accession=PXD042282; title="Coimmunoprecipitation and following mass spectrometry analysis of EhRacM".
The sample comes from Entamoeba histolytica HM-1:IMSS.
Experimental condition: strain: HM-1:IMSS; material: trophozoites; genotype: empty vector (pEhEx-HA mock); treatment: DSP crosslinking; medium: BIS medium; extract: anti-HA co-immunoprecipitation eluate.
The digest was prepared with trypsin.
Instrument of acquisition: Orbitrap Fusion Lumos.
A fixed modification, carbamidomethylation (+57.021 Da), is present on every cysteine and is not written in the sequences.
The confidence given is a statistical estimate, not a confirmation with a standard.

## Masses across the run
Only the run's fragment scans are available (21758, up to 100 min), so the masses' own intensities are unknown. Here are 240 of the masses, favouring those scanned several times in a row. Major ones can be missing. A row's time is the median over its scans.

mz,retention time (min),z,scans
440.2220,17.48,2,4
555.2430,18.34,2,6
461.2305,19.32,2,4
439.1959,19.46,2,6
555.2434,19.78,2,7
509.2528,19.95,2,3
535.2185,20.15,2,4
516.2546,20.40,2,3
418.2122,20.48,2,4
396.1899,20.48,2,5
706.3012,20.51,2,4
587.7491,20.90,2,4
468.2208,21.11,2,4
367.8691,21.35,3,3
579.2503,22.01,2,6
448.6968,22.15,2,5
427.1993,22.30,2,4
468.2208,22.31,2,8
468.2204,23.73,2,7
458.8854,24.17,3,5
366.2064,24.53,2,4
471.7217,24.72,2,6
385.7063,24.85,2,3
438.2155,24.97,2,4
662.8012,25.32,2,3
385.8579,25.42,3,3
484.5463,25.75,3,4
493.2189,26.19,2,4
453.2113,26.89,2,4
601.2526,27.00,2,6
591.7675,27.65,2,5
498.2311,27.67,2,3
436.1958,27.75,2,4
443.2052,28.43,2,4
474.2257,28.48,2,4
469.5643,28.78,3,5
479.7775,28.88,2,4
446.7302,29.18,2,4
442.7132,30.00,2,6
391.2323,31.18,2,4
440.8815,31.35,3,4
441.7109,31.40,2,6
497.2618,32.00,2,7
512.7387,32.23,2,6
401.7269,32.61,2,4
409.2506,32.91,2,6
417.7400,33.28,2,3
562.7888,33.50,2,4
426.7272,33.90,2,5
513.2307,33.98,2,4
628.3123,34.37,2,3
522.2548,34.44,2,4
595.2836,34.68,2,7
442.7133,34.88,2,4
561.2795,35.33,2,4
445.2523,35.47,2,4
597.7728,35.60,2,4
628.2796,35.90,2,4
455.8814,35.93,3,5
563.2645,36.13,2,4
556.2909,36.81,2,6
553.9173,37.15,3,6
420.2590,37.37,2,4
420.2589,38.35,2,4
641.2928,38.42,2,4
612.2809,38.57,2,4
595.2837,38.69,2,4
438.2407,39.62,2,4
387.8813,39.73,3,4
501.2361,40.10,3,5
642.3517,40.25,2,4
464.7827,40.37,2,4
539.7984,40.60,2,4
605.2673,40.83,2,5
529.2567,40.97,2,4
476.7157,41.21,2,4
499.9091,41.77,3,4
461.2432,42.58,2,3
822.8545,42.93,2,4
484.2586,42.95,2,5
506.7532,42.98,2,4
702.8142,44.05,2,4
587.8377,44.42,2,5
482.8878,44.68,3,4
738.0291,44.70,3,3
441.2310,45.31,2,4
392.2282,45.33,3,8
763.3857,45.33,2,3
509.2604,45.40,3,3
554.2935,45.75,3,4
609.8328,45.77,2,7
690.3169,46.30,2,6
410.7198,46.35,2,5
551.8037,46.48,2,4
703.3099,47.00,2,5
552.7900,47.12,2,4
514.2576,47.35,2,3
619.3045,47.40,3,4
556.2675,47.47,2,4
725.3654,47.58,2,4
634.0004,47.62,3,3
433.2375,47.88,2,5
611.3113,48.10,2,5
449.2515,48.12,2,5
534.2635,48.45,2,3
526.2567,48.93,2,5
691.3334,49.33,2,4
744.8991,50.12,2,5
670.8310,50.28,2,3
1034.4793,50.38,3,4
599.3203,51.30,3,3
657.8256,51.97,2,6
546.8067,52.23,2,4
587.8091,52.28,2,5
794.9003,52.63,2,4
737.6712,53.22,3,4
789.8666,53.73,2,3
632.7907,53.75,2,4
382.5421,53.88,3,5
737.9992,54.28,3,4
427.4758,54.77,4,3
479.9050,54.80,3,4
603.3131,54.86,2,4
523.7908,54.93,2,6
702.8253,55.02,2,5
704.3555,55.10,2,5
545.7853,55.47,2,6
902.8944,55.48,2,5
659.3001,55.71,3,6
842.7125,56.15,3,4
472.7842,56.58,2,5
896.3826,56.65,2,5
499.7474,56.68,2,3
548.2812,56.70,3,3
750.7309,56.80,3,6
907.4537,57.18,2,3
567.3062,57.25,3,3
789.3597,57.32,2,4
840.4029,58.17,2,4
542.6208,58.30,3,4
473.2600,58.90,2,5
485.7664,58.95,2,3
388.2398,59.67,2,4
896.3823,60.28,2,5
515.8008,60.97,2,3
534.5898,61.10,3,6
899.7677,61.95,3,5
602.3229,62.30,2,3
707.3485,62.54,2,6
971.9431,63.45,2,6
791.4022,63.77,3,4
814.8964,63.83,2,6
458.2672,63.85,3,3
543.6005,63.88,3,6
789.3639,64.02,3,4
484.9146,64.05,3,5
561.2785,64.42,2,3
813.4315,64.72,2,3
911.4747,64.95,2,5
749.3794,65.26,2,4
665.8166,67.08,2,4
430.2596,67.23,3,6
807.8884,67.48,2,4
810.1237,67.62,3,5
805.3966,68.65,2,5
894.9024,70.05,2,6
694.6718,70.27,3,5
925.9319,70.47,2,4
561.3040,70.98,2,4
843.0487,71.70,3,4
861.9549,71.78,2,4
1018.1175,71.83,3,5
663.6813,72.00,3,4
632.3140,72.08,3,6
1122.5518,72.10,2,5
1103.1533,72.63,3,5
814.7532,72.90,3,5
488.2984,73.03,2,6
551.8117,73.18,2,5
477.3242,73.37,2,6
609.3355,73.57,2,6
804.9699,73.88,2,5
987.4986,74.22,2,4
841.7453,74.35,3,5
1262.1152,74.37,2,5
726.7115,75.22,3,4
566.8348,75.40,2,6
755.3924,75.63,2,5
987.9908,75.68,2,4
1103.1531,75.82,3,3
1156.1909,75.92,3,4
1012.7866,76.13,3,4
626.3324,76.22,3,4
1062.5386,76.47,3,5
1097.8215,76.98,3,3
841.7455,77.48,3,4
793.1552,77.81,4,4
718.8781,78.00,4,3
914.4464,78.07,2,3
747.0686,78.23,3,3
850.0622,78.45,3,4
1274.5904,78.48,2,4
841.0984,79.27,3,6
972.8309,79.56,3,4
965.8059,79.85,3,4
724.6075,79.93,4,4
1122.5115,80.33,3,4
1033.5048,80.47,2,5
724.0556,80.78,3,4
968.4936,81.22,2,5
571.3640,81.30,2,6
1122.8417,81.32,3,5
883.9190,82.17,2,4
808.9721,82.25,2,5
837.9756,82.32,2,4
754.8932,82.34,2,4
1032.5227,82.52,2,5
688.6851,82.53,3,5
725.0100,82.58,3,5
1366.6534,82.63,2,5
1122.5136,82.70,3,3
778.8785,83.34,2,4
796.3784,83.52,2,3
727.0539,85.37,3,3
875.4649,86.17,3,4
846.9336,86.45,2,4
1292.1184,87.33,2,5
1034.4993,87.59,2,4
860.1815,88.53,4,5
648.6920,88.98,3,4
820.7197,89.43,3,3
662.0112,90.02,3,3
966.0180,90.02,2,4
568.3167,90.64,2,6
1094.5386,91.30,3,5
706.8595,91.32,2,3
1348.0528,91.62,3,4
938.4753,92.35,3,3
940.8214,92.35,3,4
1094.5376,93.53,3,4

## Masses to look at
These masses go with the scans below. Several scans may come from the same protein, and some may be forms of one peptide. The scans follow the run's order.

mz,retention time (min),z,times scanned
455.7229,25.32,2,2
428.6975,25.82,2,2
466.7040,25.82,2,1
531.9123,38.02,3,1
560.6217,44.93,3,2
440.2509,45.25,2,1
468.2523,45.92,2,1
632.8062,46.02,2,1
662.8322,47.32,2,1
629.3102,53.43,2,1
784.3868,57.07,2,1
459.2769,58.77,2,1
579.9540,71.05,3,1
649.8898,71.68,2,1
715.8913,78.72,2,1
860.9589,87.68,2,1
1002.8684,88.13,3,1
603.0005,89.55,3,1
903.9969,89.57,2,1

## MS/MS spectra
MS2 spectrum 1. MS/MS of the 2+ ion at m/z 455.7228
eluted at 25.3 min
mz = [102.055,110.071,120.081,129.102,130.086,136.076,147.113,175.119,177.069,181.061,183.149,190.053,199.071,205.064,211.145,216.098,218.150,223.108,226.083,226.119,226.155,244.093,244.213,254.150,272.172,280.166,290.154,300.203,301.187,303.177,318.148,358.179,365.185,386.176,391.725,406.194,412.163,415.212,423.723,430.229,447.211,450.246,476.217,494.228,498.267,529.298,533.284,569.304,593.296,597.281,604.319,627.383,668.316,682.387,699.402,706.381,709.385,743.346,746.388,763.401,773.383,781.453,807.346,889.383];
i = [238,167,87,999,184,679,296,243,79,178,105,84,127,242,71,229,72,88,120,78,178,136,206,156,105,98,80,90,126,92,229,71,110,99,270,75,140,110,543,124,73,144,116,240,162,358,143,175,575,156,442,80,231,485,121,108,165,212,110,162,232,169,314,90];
Possible peptides:
1. M[+15.9949]GIVEM[+15.9949]AK (near certain, 99%)
Protein: Peptidase, putative (EHI_175020, C4LZM7)
Peak assignments:
y1	147.113
y2	218.150
y3	365.185
y4	494.228
y5	593.296
y6	706.381
y7	763.401
b2	205.064
b3	318.148
y1-H2O	129.102
y1-NH3	130.086
y3-CH4SO	301.187
y4-CH4SO	430.229
y4-H2O	476.217
y5-CH4SO	529.298
y7-CH4SO	699.402
b3-CH4SO	254.150
a2	177.069
a3	290.154
precursor-CH4SO++	423.723
precursor-NH3++	447.211
imm. E	102.055

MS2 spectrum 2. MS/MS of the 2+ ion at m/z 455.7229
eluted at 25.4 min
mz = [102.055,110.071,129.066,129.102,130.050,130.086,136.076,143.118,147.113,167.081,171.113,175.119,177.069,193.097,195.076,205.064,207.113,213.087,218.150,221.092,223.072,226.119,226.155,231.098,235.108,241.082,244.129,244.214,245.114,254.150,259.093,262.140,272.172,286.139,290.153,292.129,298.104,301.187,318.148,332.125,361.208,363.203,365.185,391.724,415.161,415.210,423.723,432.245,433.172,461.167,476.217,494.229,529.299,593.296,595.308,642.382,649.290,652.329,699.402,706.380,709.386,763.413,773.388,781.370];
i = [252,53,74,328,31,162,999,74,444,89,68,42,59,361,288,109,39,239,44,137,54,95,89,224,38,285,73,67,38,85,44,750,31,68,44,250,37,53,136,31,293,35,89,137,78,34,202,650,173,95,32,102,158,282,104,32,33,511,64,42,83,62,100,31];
Same precursor as scan 1 and at about the same time. The peaks in common include that scan's b2, b3, y1, y2, y3, y4, y5 and y6.
Possible peptides:
1. M[+15.9949]GIVEM[+15.9949]AK (near certain, 99%)
Protein: Peptidase, putative (EHI_175020, C4LZM7)
Peak assignments:
y1	147.113
y2	218.150
y3	365.185
y4	494.229
y5	593.296
y6	706.380
b2	205.064
b3	318.148
y1-H2O	129.102
y1-NH3	130.086
y3-CH4SO	301.187
y4-H2O	476.217
y5-CH4SO	529.299
y6-CH4SO	642.382
y7-CH4SO	699.402
b3-CH4SO	254.150
a2	177.069
a3	290.153
precursor-CH4SO++	423.723
imm. E	102.055
Further peaks fit a co-eluting peptide: EEGYAVDK, charge 2, m/z 455.71; its peaks: b2 259.093, y2 262.140, y3 361.208, y4 432.245, y5 595.308, y6 652.329, y7 781.370

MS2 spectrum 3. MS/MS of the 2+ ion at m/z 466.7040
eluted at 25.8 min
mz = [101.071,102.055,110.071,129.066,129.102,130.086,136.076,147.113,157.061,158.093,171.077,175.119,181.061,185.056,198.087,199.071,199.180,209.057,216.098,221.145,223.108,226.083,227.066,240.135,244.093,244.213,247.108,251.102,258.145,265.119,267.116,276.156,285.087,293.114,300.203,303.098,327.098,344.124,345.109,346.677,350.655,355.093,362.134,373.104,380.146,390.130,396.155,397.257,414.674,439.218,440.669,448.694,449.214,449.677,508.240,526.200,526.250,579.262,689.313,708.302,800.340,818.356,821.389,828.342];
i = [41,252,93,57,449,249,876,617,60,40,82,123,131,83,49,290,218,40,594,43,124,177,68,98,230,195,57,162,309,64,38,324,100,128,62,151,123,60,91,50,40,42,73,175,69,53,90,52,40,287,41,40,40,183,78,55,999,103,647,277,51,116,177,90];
Possible peptides:
1. NEYSYEK (near certain, 99%)
Protein: Peptidase, putative (EHI_175020, C4LZM7)
Peak assignments:
y1	147.113
y2	276.156
y3	439.218
y4	526.250
y5	689.313
y6	818.356
b2	244.093
y1-H2O	129.102
y1-NH3	130.086
y2-H2O	258.145
y4-H2O	508.240
y6-H2O	800.340
b2-H2O	226.083
b2-NH3	227.066
b3-NH3	390.130
a2	216.098
internal-YS-CO	223.108
internal-YS	251.102
internal-EY-CO	265.119
internal-EY	293.114
internal-EYS-H2O	362.134
internal-EYS	380.146
imm. E	102.055
imm. Y	136.076

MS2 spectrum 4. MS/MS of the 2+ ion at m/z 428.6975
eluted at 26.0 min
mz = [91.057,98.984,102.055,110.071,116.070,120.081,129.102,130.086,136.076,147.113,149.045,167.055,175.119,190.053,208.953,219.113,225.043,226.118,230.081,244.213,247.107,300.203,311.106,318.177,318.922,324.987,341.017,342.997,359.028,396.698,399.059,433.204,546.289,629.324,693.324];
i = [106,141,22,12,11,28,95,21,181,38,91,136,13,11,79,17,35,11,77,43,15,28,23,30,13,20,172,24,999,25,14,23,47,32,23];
Possible peptides:
1. YM[+15.9949]IDGNK (very likely, 90%)
Protein: Peptidase, putative (EHI_175020, C4LZM7)
Peak assignments:
y1	147.113
y3	318.177
y4	433.204
y5	546.289
y6	693.324
b2	311.106
y1-H2O	129.102
y1-NH3	130.086
y6-CH4SO	629.324
b2-CH4SO	247.107
precursor-CH4SO++	396.698
imm. Y	136.076

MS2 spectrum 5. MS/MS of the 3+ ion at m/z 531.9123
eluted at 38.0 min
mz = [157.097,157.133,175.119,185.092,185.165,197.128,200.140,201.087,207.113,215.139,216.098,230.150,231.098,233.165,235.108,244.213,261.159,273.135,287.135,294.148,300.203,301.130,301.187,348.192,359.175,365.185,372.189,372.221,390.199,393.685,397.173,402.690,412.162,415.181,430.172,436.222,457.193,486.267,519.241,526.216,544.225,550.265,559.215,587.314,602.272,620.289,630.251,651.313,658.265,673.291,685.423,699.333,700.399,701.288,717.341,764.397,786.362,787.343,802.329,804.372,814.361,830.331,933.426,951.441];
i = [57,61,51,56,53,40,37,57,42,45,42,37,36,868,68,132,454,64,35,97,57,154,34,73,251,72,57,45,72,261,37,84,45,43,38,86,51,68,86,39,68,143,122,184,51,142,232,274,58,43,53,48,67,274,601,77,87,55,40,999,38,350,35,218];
Possible peptides:
1. HYEEAAEITNAAM[+15.9949]K (near certain, 99%)
Protein: Peptidase, putative (EHI_175020, C4LZM7)
Peak assignments:
y2	294.148
y3	365.185
y4	436.222
y5	550.265
y6	651.313
y7	764.397
b2	301.130
b3	430.172
b4	559.215
b5	630.251
b6	701.288
b7	830.331
y2-CH4SO	230.150
y3-CH4SO	301.187
y4-CH4SO	372.221
y5-CH4SO	486.267
y6-CH4SO	587.314
y7-CH4SO	700.399
b3-H2O	412.162
a2	273.135
a6	673.291
internal-TNA	287.135
Further peaks fit a co-eluting peptide: LFSPTEENK, charge 2, m/z 532.77; its peaks: b2 261.159, b3 348.192, y3 390.199, y4 519.241, y5 620.289, y6 717.341, b7 804.372, y8 951.441

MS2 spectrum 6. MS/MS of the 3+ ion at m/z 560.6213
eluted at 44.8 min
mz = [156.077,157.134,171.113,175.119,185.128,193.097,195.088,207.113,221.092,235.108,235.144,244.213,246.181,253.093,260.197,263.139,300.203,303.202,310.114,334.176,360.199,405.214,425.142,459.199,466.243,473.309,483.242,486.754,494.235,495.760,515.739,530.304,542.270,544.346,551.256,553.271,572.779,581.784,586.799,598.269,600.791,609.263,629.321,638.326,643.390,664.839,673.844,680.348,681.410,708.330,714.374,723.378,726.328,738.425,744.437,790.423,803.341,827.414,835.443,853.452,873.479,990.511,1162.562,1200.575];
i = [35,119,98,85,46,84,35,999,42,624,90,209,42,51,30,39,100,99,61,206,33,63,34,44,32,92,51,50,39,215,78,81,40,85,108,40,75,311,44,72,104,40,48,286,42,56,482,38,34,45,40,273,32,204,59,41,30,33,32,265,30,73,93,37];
Possible peptides: no reliable match

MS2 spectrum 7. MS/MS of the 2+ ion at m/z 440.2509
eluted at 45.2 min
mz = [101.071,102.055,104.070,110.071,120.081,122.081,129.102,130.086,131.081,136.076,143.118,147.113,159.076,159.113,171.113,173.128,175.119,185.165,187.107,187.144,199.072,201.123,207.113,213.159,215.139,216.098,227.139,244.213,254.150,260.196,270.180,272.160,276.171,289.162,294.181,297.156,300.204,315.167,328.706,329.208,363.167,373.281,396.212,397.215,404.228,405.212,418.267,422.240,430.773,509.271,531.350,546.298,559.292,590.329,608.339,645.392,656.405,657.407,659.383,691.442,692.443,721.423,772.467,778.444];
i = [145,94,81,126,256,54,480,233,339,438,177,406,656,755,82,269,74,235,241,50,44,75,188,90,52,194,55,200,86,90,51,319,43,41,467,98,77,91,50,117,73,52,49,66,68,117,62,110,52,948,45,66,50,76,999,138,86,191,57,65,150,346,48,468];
Possible peptides:
1. TGLVSQFK (near certain, 99%)
Protein: Peptidase, putative (EHI_175020, C4LZM7)
Peak assignments:
y1	147.113
y2	294.181
y3	422.240
y4	509.271
y5	608.339
y6	721.423
y7	778.444
b2	159.076
b3	272.160
y1-H2O	129.102
y1-NH3	130.086
y2-H2O	276.171
y3-H2O	404.228
y3-NH3	405.212
y5-H2O	590.329
b3-H2O	254.150
a2	131.081
internal-GL-CO	143.118
internal-VS-CO	159.113
internal-GL	171.113
internal-LV-CO	185.165
internal-VS	187.107
internal-LV	213.159
internal-SQ	216.098
internal-GLV	270.180
internal-VSQ-H2O	297.156
internal-VSQ	315.167
internal-SQF	363.167
imm. Q	101.071
imm. F	120.081

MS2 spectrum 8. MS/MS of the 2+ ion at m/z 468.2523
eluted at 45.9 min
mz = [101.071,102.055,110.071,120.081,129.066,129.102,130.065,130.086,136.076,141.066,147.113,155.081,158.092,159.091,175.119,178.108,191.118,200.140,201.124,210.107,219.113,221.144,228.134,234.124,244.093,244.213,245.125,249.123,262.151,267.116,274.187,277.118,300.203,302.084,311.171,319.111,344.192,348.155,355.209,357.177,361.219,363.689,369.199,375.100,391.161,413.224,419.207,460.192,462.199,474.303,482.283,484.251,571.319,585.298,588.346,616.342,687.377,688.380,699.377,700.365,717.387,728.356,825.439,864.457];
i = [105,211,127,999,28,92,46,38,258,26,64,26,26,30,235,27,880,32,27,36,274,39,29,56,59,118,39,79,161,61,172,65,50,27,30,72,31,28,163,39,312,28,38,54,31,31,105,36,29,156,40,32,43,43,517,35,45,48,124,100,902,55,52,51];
Possible peptides:
1. AFENIVSR (near certain, 99%)
Protein: Peptidase, putative (EHI_175020, C4LZM7)
Peak assignments:
y1	175.119
y2	262.151
y3	361.219
y4	474.303
y5	588.346
y6	717.387
y7	864.457
b2	219.113
b3	348.155
b4	462.199
y1-NH3	158.092
y2-NH3	245.125
y3-NH3	344.192
y5-NH3	571.319
y6-H2O	699.377
y6-NH3	700.365
a2	191.118
internal-NI-CO	200.140
internal-NI	228.134
internal-EN	244.093
internal-FE-CO	249.123
internal-FE	277.118
internal-ENI	357.177
internal-FEN	391.161
imm. E	102.055
imm. F	120.081

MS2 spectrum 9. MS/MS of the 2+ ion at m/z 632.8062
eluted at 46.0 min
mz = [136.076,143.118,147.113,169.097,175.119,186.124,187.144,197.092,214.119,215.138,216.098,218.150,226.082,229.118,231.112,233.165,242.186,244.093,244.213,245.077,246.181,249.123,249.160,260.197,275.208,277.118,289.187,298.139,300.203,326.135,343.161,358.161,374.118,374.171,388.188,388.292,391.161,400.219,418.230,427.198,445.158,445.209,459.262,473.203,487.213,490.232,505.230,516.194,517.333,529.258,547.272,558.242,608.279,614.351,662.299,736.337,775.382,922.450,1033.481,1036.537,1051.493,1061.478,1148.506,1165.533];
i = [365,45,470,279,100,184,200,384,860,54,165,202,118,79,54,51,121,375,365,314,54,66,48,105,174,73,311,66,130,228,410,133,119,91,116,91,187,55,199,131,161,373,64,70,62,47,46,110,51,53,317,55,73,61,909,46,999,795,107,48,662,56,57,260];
Possible peptides:
1. VNEFIDEEAAK (near certain, 99%)
Protein: Peptidase, putative (EHI_175020, C4LZM7)
Peak assignments:
y1	147.113
y2	218.150
y3	289.187
y4	418.230
y5	547.272
y6	662.299
y7	775.382
y8	922.450
y9	1051.493
y10	1165.533
b2	214.119
b3	343.161
b4	490.232
y4-H2O	400.219
y5-H2O	529.258
y9-H2O	1033.481
y10-NH3	1148.506
b2-NH3	197.092
b3-NH3	326.135
b4-NH3	473.203
a2	186.124
internal-NE-CO	216.098
internal-NE-H2O	226.082
internal-ID	229.118
internal-NE	244.093
internal-DE	245.077
internal-EF-CO	249.123
internal-EF	277.118
internal-IDE	358.161
internal-DEE	374.118
internal-NEF	391.161
internal-DEEA	445.158
internal-EFID	505.230

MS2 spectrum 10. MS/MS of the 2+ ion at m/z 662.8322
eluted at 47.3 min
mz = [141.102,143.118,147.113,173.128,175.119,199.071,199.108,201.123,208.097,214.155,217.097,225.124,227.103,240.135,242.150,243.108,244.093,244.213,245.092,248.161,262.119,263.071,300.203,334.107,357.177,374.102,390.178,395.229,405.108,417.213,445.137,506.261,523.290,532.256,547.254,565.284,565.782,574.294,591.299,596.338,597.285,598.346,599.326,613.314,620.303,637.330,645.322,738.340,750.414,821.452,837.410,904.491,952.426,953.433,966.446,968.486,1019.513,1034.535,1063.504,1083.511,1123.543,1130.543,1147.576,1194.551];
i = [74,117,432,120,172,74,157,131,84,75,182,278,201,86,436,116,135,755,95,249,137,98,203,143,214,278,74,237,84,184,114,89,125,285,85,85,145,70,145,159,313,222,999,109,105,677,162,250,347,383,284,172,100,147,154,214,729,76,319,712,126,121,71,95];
Possible peptides:
1. IQDM[+15.9949]AINQFTK (near certain, 99%)
Protein: Uncharacterized protein (EHI_000570, C4LZA8)
Peak assignments:
y1	147.113
y2	248.161
y3	395.229
y4	523.290
y5	637.330
y6	750.414
y7	821.452
y8	968.486
y9	1083.511
b2	242.150
b3	357.177
y4-NH3	506.261
y5-NH3	620.303
y8-CH4SO	904.491
y9-CH4SO	1019.513
y10-CH4SO	1147.576
y10-NH3	1194.551
y10-H2O++	597.285
b2-NH3	225.124
a2	214.155
internal-DM[+15.9949]A	334.107
internal-NQF	390.178

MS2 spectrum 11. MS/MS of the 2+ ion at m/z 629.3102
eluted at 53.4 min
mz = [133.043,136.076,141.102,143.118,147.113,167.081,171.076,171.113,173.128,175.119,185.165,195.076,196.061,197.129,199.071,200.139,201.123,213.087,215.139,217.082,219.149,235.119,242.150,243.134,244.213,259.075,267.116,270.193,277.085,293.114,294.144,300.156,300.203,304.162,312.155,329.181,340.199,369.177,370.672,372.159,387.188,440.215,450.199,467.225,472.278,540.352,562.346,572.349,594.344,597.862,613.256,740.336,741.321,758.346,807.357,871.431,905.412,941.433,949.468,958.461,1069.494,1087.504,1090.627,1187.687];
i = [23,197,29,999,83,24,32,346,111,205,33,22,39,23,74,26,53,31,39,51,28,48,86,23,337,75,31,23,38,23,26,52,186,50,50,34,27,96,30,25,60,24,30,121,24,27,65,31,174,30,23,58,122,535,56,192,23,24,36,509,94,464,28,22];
Possible peptides:
1. GIESIQYYER (near certain, 99%)
Protein: Uncharacterized protein (EHI_000570, C4LZA8)
Peak assignments:
y1	175.119
y2	304.162
y3	467.225
y5	758.346
y6	871.431
y7	958.461
y8	1087.504
b2	171.113
b3	300.156
b4	387.188
y3-NH3	450.199
y4-NH3	613.256
y5-H2O	740.336
y5-NH3	741.321
y5-H2O++	370.672
y7-NH3	941.433
y8-H2O	1069.494
b4-H2O	369.177
a2	143.118
internal-SI-CO	173.128
internal-ES-H2O	199.071
internal-SI	201.123
internal-IE-CO	215.139
internal-ES	217.082
internal-IQ	242.150
internal-IE	243.134
internal-YE	293.114
internal-SIQ	329.181
imm. Y	136.076

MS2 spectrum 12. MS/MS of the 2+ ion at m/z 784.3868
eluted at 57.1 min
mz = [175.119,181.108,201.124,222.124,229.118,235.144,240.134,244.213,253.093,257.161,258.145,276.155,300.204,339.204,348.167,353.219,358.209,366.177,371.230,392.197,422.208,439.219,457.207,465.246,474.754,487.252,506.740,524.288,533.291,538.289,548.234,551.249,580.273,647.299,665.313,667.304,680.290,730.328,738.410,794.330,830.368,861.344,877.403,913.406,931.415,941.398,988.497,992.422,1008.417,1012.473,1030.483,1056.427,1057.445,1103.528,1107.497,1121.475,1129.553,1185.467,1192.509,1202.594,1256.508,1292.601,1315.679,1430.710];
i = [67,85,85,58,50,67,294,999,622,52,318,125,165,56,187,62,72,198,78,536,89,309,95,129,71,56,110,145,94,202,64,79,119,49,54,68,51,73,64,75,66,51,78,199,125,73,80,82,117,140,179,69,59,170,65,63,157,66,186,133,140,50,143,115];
Possible peptides:
1. HDLVDSYTVVYEK (near certain, 99%)
Protein: Peptidase, putative (EHI_175020, C4LZM7)
Peak assignments:
y2	276.155
y3	439.219
y4	538.289
y6	738.410
y8	988.497
y9	1103.528
y10	1202.594
y11	1315.679
y12	1430.710
b2	253.093
b3	366.177
b4	465.246
b5	580.273
b6	667.304
b7	830.368
b8	931.415
b9	1030.483
b10	1129.553
y2-H2O	258.145
b3-H2O	348.167
b8-H2O	913.406
b8-H2O++	457.207
b9-H2O	1012.473
b9-H2O++	506.740
internal-TV	201.124
internal-DL	229.118

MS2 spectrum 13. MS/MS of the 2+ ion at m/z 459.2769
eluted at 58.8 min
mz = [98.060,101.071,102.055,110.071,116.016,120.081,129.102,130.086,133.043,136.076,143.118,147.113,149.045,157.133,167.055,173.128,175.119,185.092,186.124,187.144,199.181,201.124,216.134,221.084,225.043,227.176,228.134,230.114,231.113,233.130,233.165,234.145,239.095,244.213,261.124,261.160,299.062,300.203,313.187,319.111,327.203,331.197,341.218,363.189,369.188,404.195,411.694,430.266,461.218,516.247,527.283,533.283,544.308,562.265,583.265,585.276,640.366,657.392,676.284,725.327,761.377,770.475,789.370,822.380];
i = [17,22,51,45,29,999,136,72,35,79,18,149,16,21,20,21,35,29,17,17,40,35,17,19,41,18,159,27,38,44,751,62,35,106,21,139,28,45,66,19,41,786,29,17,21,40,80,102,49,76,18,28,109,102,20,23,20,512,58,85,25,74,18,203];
Possible peptides:
1. FILNVPSK (near certain, 99%)
Protein: Peptidase, putative (EHI_175020, C4LZM7)
Peak assignments:
y1	147.113
y2	234.145
y3	331.197
y4	430.266
y5	544.308
y6	657.392
y7	770.475
b2	261.160
y1-H2O	129.102
y1-NH3	130.086
y2-H2O	216.134
y3-H2O	313.187
y5-NH3	527.283
y6-NH3	640.366
a2	233.165
internal-PS	185.092
internal-IL-CO	199.181
internal-IL	227.176
internal-LN	228.134
internal-LNV	327.203
internal-ILN	341.218
imm. F	120.081

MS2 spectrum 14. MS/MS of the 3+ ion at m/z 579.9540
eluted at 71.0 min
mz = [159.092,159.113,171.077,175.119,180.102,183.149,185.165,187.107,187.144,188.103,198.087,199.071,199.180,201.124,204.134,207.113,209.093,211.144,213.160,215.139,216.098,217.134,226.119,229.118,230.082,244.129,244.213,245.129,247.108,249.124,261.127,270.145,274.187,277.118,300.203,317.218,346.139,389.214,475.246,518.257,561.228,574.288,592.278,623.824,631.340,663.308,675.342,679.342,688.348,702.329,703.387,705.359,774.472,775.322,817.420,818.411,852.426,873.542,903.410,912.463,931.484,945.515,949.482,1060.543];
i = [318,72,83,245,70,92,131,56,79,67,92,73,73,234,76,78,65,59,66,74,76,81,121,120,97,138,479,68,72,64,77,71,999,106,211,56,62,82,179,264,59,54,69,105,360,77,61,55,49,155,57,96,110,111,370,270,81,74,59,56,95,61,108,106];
Possible peptides:
1. QSFESVDKWIEDVR (near certain, 99%)
Protein: Rab family GTPase (EHI_157890, C4M2C0)
Peak assignments:
y1	175.119
y2	274.187
y3	389.214
y4	518.257
y5	631.340
y6	817.420
y7	945.515
y8	1060.543
y10++	623.824
y11++	688.348
b2	216.098
y11-H2O++	679.342
b2-H2O	198.087
b2-NH3	199.071
b3-NH3	346.139
b5-H2O	561.228
b7-H2O	775.322
a2	188.103
internal-SV-CO	159.113
internal-SV	187.107
internal-DK	244.129
internal-FE-CO	249.124
internal-FE	277.118
imm. W	159.092

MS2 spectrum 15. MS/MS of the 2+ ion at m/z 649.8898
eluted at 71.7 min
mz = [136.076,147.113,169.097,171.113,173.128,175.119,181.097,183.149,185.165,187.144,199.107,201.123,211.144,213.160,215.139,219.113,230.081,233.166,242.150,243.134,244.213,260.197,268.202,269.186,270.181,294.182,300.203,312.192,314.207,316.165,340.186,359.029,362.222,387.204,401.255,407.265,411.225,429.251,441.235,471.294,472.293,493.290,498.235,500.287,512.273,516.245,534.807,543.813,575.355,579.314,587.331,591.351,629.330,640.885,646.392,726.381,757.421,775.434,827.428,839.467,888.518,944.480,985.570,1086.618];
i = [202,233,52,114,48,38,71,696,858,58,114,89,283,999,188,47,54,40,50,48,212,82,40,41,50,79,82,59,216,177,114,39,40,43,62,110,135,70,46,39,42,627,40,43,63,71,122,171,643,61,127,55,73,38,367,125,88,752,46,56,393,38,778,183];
Possible peptides:
1. VLTPIEAPAFIK (near certain, 99%)
Protein: Peptidase, putative (EHI_175020, C4LZM7)
Peak assignments:
y1	147.113
y2	260.197
y3	407.265
y5	575.355
y6	646.392
y7	775.434
y8	888.518
y9	985.570
y9++	493.290
y10	1086.618
y10++	543.813
b2	213.160
b3	314.207
y7-H2O	757.421
y10-H2O++	534.807
y11-H2O++	591.351
a2	185.165
precursor-H2O++	640.885
internal-AP	169.097
internal-TP-CO	171.113
internal-TP-H2O	181.097
internal-PI-CO	183.149
internal-LT-CO	187.144
internal-TP	199.107
internal-PI	211.144
internal-LT	215.139
internal-AF	219.113
internal-IE	243.134
internal-LTP-H2O	294.182
internal-LTP	312.192
internal-PAF	316.165
internal-PIE	340.186
internal-APAF	387.204
internal-PIEA	411.225
internal-PAFI	429.251
internal-TPIE	441.235
internal-PIEAPA	579.314

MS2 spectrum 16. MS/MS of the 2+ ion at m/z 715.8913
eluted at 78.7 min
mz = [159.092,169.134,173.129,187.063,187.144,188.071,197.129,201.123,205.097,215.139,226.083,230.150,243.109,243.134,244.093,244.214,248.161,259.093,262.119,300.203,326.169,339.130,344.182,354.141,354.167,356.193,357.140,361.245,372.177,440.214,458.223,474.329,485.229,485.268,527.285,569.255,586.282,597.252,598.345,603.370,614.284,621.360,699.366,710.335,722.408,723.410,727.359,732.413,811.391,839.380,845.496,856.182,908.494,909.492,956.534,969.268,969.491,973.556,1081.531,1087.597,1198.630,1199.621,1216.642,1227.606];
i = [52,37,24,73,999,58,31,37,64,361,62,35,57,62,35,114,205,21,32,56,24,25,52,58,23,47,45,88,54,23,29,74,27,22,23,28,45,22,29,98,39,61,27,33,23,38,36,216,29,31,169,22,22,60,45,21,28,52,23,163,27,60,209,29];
Possible peptides:
1. TLENQLEELITK (near certain, 99%)
Protein: Uncharacterized protein (EHI_000570, C4LZA8)
Peak assignments:
y2	248.161
y3	361.245
y4	474.329
y5	603.370
y6	732.413
y7	845.496
y8	973.556
y9	1087.597
y10	1216.642
b2	215.139
b3	344.182
b4	458.223
b5	586.282
b6	699.366
y2-H2O	230.150
y8-NH3	956.534
y10-H2O	1198.630
y10-NH3	1199.621
b2-H2O	197.129
b3-H2O	326.169
b4-H2O	440.214
b5-NH3	569.255
a2	187.144
internal-EN-H2O	226.083
internal-NQ	243.109
internal-LE	243.134
internal-EN	244.093
internal-EE	259.093
internal-LEE-H2O	354.167
internal-NQL	356.193
internal-LEE	372.177

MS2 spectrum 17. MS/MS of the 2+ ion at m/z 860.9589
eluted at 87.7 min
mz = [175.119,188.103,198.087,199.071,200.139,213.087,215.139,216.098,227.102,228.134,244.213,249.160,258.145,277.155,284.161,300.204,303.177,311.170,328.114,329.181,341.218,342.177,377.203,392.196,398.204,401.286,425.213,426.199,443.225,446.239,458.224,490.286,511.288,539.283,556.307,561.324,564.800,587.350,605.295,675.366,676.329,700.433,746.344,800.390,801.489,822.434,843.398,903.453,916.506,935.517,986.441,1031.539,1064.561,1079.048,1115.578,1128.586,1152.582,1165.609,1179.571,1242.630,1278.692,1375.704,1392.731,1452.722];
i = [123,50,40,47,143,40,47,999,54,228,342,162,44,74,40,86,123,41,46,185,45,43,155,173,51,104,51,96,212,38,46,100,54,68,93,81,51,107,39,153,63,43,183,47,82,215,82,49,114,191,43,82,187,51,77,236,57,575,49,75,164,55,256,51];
Possible peptides:
1. TNINITELFNAITEK (near certain, 99%)
Protein: Rab family GTPase (EHI_157890, C4M2C0)
Peak assignments:
y3	377.203
y4	490.286
y5	561.324
y6	675.366
y7	822.434
y8	935.517
y9	1064.561
y10	1165.609
y11	1278.692
y12	1392.731
b2	216.098
b3	329.181
b4	443.225
b5	556.307
y2-H2O	258.145
y12-NH3	1375.704
b2-H2O	198.087
b2-NH3	199.071
b3-H2O	311.170
b4-H2O	425.213
b4-NH3	426.199
b5-NH3	539.283
a2	188.103
internal-NI-CO	200.139
internal-IT	215.139
internal-NI	228.134
internal-INI	341.218
internal-NIN	342.177
internal-LFNA	446.239
internal-NITE	458.224

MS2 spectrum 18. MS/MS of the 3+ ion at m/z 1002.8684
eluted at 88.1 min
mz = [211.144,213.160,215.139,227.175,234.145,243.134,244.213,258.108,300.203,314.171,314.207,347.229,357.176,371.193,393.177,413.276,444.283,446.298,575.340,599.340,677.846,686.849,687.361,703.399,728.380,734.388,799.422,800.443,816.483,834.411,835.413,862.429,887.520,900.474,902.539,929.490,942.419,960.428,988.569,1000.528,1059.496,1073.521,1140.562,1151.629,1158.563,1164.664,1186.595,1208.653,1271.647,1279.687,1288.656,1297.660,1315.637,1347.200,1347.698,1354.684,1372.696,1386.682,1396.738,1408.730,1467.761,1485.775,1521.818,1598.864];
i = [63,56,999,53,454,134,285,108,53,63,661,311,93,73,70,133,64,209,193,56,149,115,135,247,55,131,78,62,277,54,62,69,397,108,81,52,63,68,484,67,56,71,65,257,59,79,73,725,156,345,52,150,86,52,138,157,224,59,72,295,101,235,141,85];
Possible peptides:
1. TIVVGEEATGDKATIIEAGYTALQEVISK (near certain, 99%)
Protein: Peptidase, putative (EHI_175020, C4LZM7)
Peak assignments:
y2	234.145
y3	347.229
y4	446.298
y5	575.340
y6	703.399
y7	816.483
y8	887.520
y9	988.569
y10	1151.629
y11	1208.653
y12	1279.687
y13	1408.730
y14	1521.818
y25++	1297.660
y26++	1347.200
y27++	1396.738
b2	215.139
b3	314.207
b4	413.276
b6	599.340
b7	728.380
b8	799.422
b9	900.474
b13	1271.647
b14	1372.696
b14++	686.849
b15	1485.775
b16	1598.864
y25-H2O++	1288.656
b14-H2O	1354.684
b14-H2O++	677.846
b15-H2O	1467.761
b15-H2O++	734.388
internal-IV	213.160
internal-II	227.175
internal-IE	243.134
internal-QE	258.108
internal-IEA	314.171
internal-QEV	357.176
internal-LQE	371.193
internal-AGYT	393.177
y26++ isotope	1347.698

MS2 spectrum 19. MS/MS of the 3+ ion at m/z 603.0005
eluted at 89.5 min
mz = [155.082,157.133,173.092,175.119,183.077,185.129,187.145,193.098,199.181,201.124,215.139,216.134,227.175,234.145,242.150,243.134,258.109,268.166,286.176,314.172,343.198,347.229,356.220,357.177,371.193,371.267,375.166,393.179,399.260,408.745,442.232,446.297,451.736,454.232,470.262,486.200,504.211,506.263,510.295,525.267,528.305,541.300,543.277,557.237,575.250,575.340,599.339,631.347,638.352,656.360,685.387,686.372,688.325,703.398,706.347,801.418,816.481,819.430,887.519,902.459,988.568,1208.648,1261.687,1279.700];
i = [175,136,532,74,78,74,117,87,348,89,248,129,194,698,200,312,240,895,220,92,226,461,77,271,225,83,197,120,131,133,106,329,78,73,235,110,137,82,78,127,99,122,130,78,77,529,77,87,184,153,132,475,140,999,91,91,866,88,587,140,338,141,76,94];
Against scan 18, this peptide measures about 1199.60 Da lighter. Recurring here: that scan's y4, y5, y6, y7, y8, y9, y11 and y12. Shifted by that mass: that scan's b14 to 173.092 (b2 here), b15 to 286.176 (b3 here), b16 to 399.260 (b4 here).
Possible peptides:
1. ATIIEAGYTALQEVISK (near certain, 99%)
Protein: Peptidase, putative (EHI_175020, C4LZM7)
Peak assignments:
y2	234.145
y3	347.229
y4	446.297
y5	575.340
y6	703.398
y7	816.481
y7++	408.745
y8	887.519
y9	988.568
y11	1208.648
y12	1279.700
b2	173.092
b3	286.176
b4	399.260
b5	528.305
b6	599.339
b7	656.360
b8	819.430
y2-H2O	216.134
y4-NH3++	215.139
y6-H2O	685.387
y6-NH3	686.372
y6-H2O++	343.198
y12-H2O	1261.687
y12-H2O++	631.347
b2-H2O	155.082
b3-H2O	268.166
b5-H2O	510.295
b7-H2O	638.352
b8-H2O	801.418
b9-H2O	902.459
a4	371.267
internal-AL-CO	157.133
internal-AL	185.129
internal-II-CO	199.181
internal-IS	201.124
internal-II	227.175
internal-LQ	242.150
internal-IE	243.134
internal-QE	258.109
internal-IEA	314.172
internal-IIE	356.220
internal-QEV	357.177
internal-LQE	371.193
internal-AGYT	393.179
internal-ALQE	442.232
internal-LQEV	470.262

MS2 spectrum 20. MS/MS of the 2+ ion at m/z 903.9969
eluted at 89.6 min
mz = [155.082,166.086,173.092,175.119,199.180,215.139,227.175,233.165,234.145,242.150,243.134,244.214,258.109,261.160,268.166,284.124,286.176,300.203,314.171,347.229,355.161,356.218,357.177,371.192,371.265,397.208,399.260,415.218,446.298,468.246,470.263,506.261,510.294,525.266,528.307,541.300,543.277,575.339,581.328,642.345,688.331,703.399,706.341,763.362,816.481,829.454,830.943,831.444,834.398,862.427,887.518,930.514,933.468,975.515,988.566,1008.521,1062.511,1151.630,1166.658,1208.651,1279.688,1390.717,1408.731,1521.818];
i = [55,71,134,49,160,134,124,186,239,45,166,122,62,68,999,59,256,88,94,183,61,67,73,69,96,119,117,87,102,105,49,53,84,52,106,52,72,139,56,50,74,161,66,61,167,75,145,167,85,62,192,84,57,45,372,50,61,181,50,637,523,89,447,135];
Same neutral mass as scan 19, in a different charge state and at about the same time. Shared peaks include scan 19's y4, y5, y6, y7, y8, y9, y11 and y12.
Possible peptides:
1. ATIIEAGYTALQEVISK (near certain, 99%)
Protein: Peptidase, putative (EHI_175020, C4LZM7)
Peak assignments:
y2	234.145
y3	347.229
y4	446.298
y5	575.339
y6	703.399
y7	816.481
y8	887.518
y9	988.566
y10	1151.630
y11	1208.651
y12	1279.688
y13	1408.731
y14	1521.818
b2	173.092
b3	286.176
b4	399.260
b5	528.307
y13-H2O	1390.717
b2-H2O	155.082
b3-H2O	268.166
b5-H2O	510.294
b6-H2O	581.328
a4	371.265
internal-II-CO	199.180
internal-TI	215.139
internal-II	227.175
internal-LQ	242.150
internal-IE	243.134
internal-QE	258.109
internal-IEA	314.171
internal-IIE	356.218
internal-QEV	357.177
internal-LQE	371.192
internal-LQEV	470.263

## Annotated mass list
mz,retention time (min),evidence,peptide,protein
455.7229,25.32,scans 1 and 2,M[+15.9949]GIVEM[+15.9949]AK,"Peptidase, putative (C4LZM7)"
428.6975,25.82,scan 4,YM[+15.9949]IDGNK,"Peptidase, putative (C4LZM7)"
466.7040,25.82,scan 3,NEYSYEK,"Peptidase, putative (C4LZM7)"
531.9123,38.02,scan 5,HYEEAAEITNAAM[+15.9949]K,"Peptidase, putative (C4LZM7)"
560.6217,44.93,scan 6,unknown,-
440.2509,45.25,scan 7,TGLVSQFK,"Peptidase, putative (C4LZM7)"
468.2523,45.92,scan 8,AFENIVSR,"Peptidase, putative (C4LZM7)"
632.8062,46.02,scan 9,VNEFIDEEAAK,"Peptidase, putative (C4LZM7)"
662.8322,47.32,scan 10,IQDM[+15.9949]AINQFTK,Uncharacterized protein (C4LZA8)
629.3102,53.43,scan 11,GIESIQYYER,Uncharacterized protein (C4LZA8)
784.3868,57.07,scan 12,HDLVDSYTVVYEK,"Peptidase, putative (C4LZM7)"
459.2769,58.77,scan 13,FILNVPSK,"Peptidase, putative (C4LZM7)"
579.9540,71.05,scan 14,QSFESVDKWIEDVR,Rab family GTPase (C4M2C0)
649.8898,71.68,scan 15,VLTPIEAPAFIK,"Peptidase, putative (C4LZM7)"
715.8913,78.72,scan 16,TLENQLEELITK,Uncharacterized protein (C4LZA8)
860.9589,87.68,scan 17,TNINITELFNAITEK,Rab family GTPase (C4M2C0)
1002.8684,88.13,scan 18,TIVVGEEATGDKATIIEAGYTALQEVISK,"Peptidase, putative (C4LZM7)"
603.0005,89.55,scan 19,ATIIEAGYTALQEVISK,"Peptidase, putative (C4LZM7)"
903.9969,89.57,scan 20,ATIIEAGYTALQEVISK,"Peptidase, putative (C4LZM7)"

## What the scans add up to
- Scans 1, 2, 3, 4, 5, 7, 8, 9, 12, 13, 15, 18, 19 and 20: 12 peptides of Peptidase, putative (EHI_175020, C4LZM7). These scans cover residues 56-69, 88-98, 102-108, 159-187, 212-219, 224-238, 319-347 and 359-370 of its 372 residues.
- Scans 10, 11 and 16: 3 peptides of Uncharacterized protein (EHI_000570, C4LZA8). These scans cover residues 148-170 and 226-235 of its 237 residues.
- Scans 14 and 17: 2 peptides of Rab family GTPase (EHI_157890, C4M2C0). These scans cover residues 92-105 and 151-165 of its 196 residues.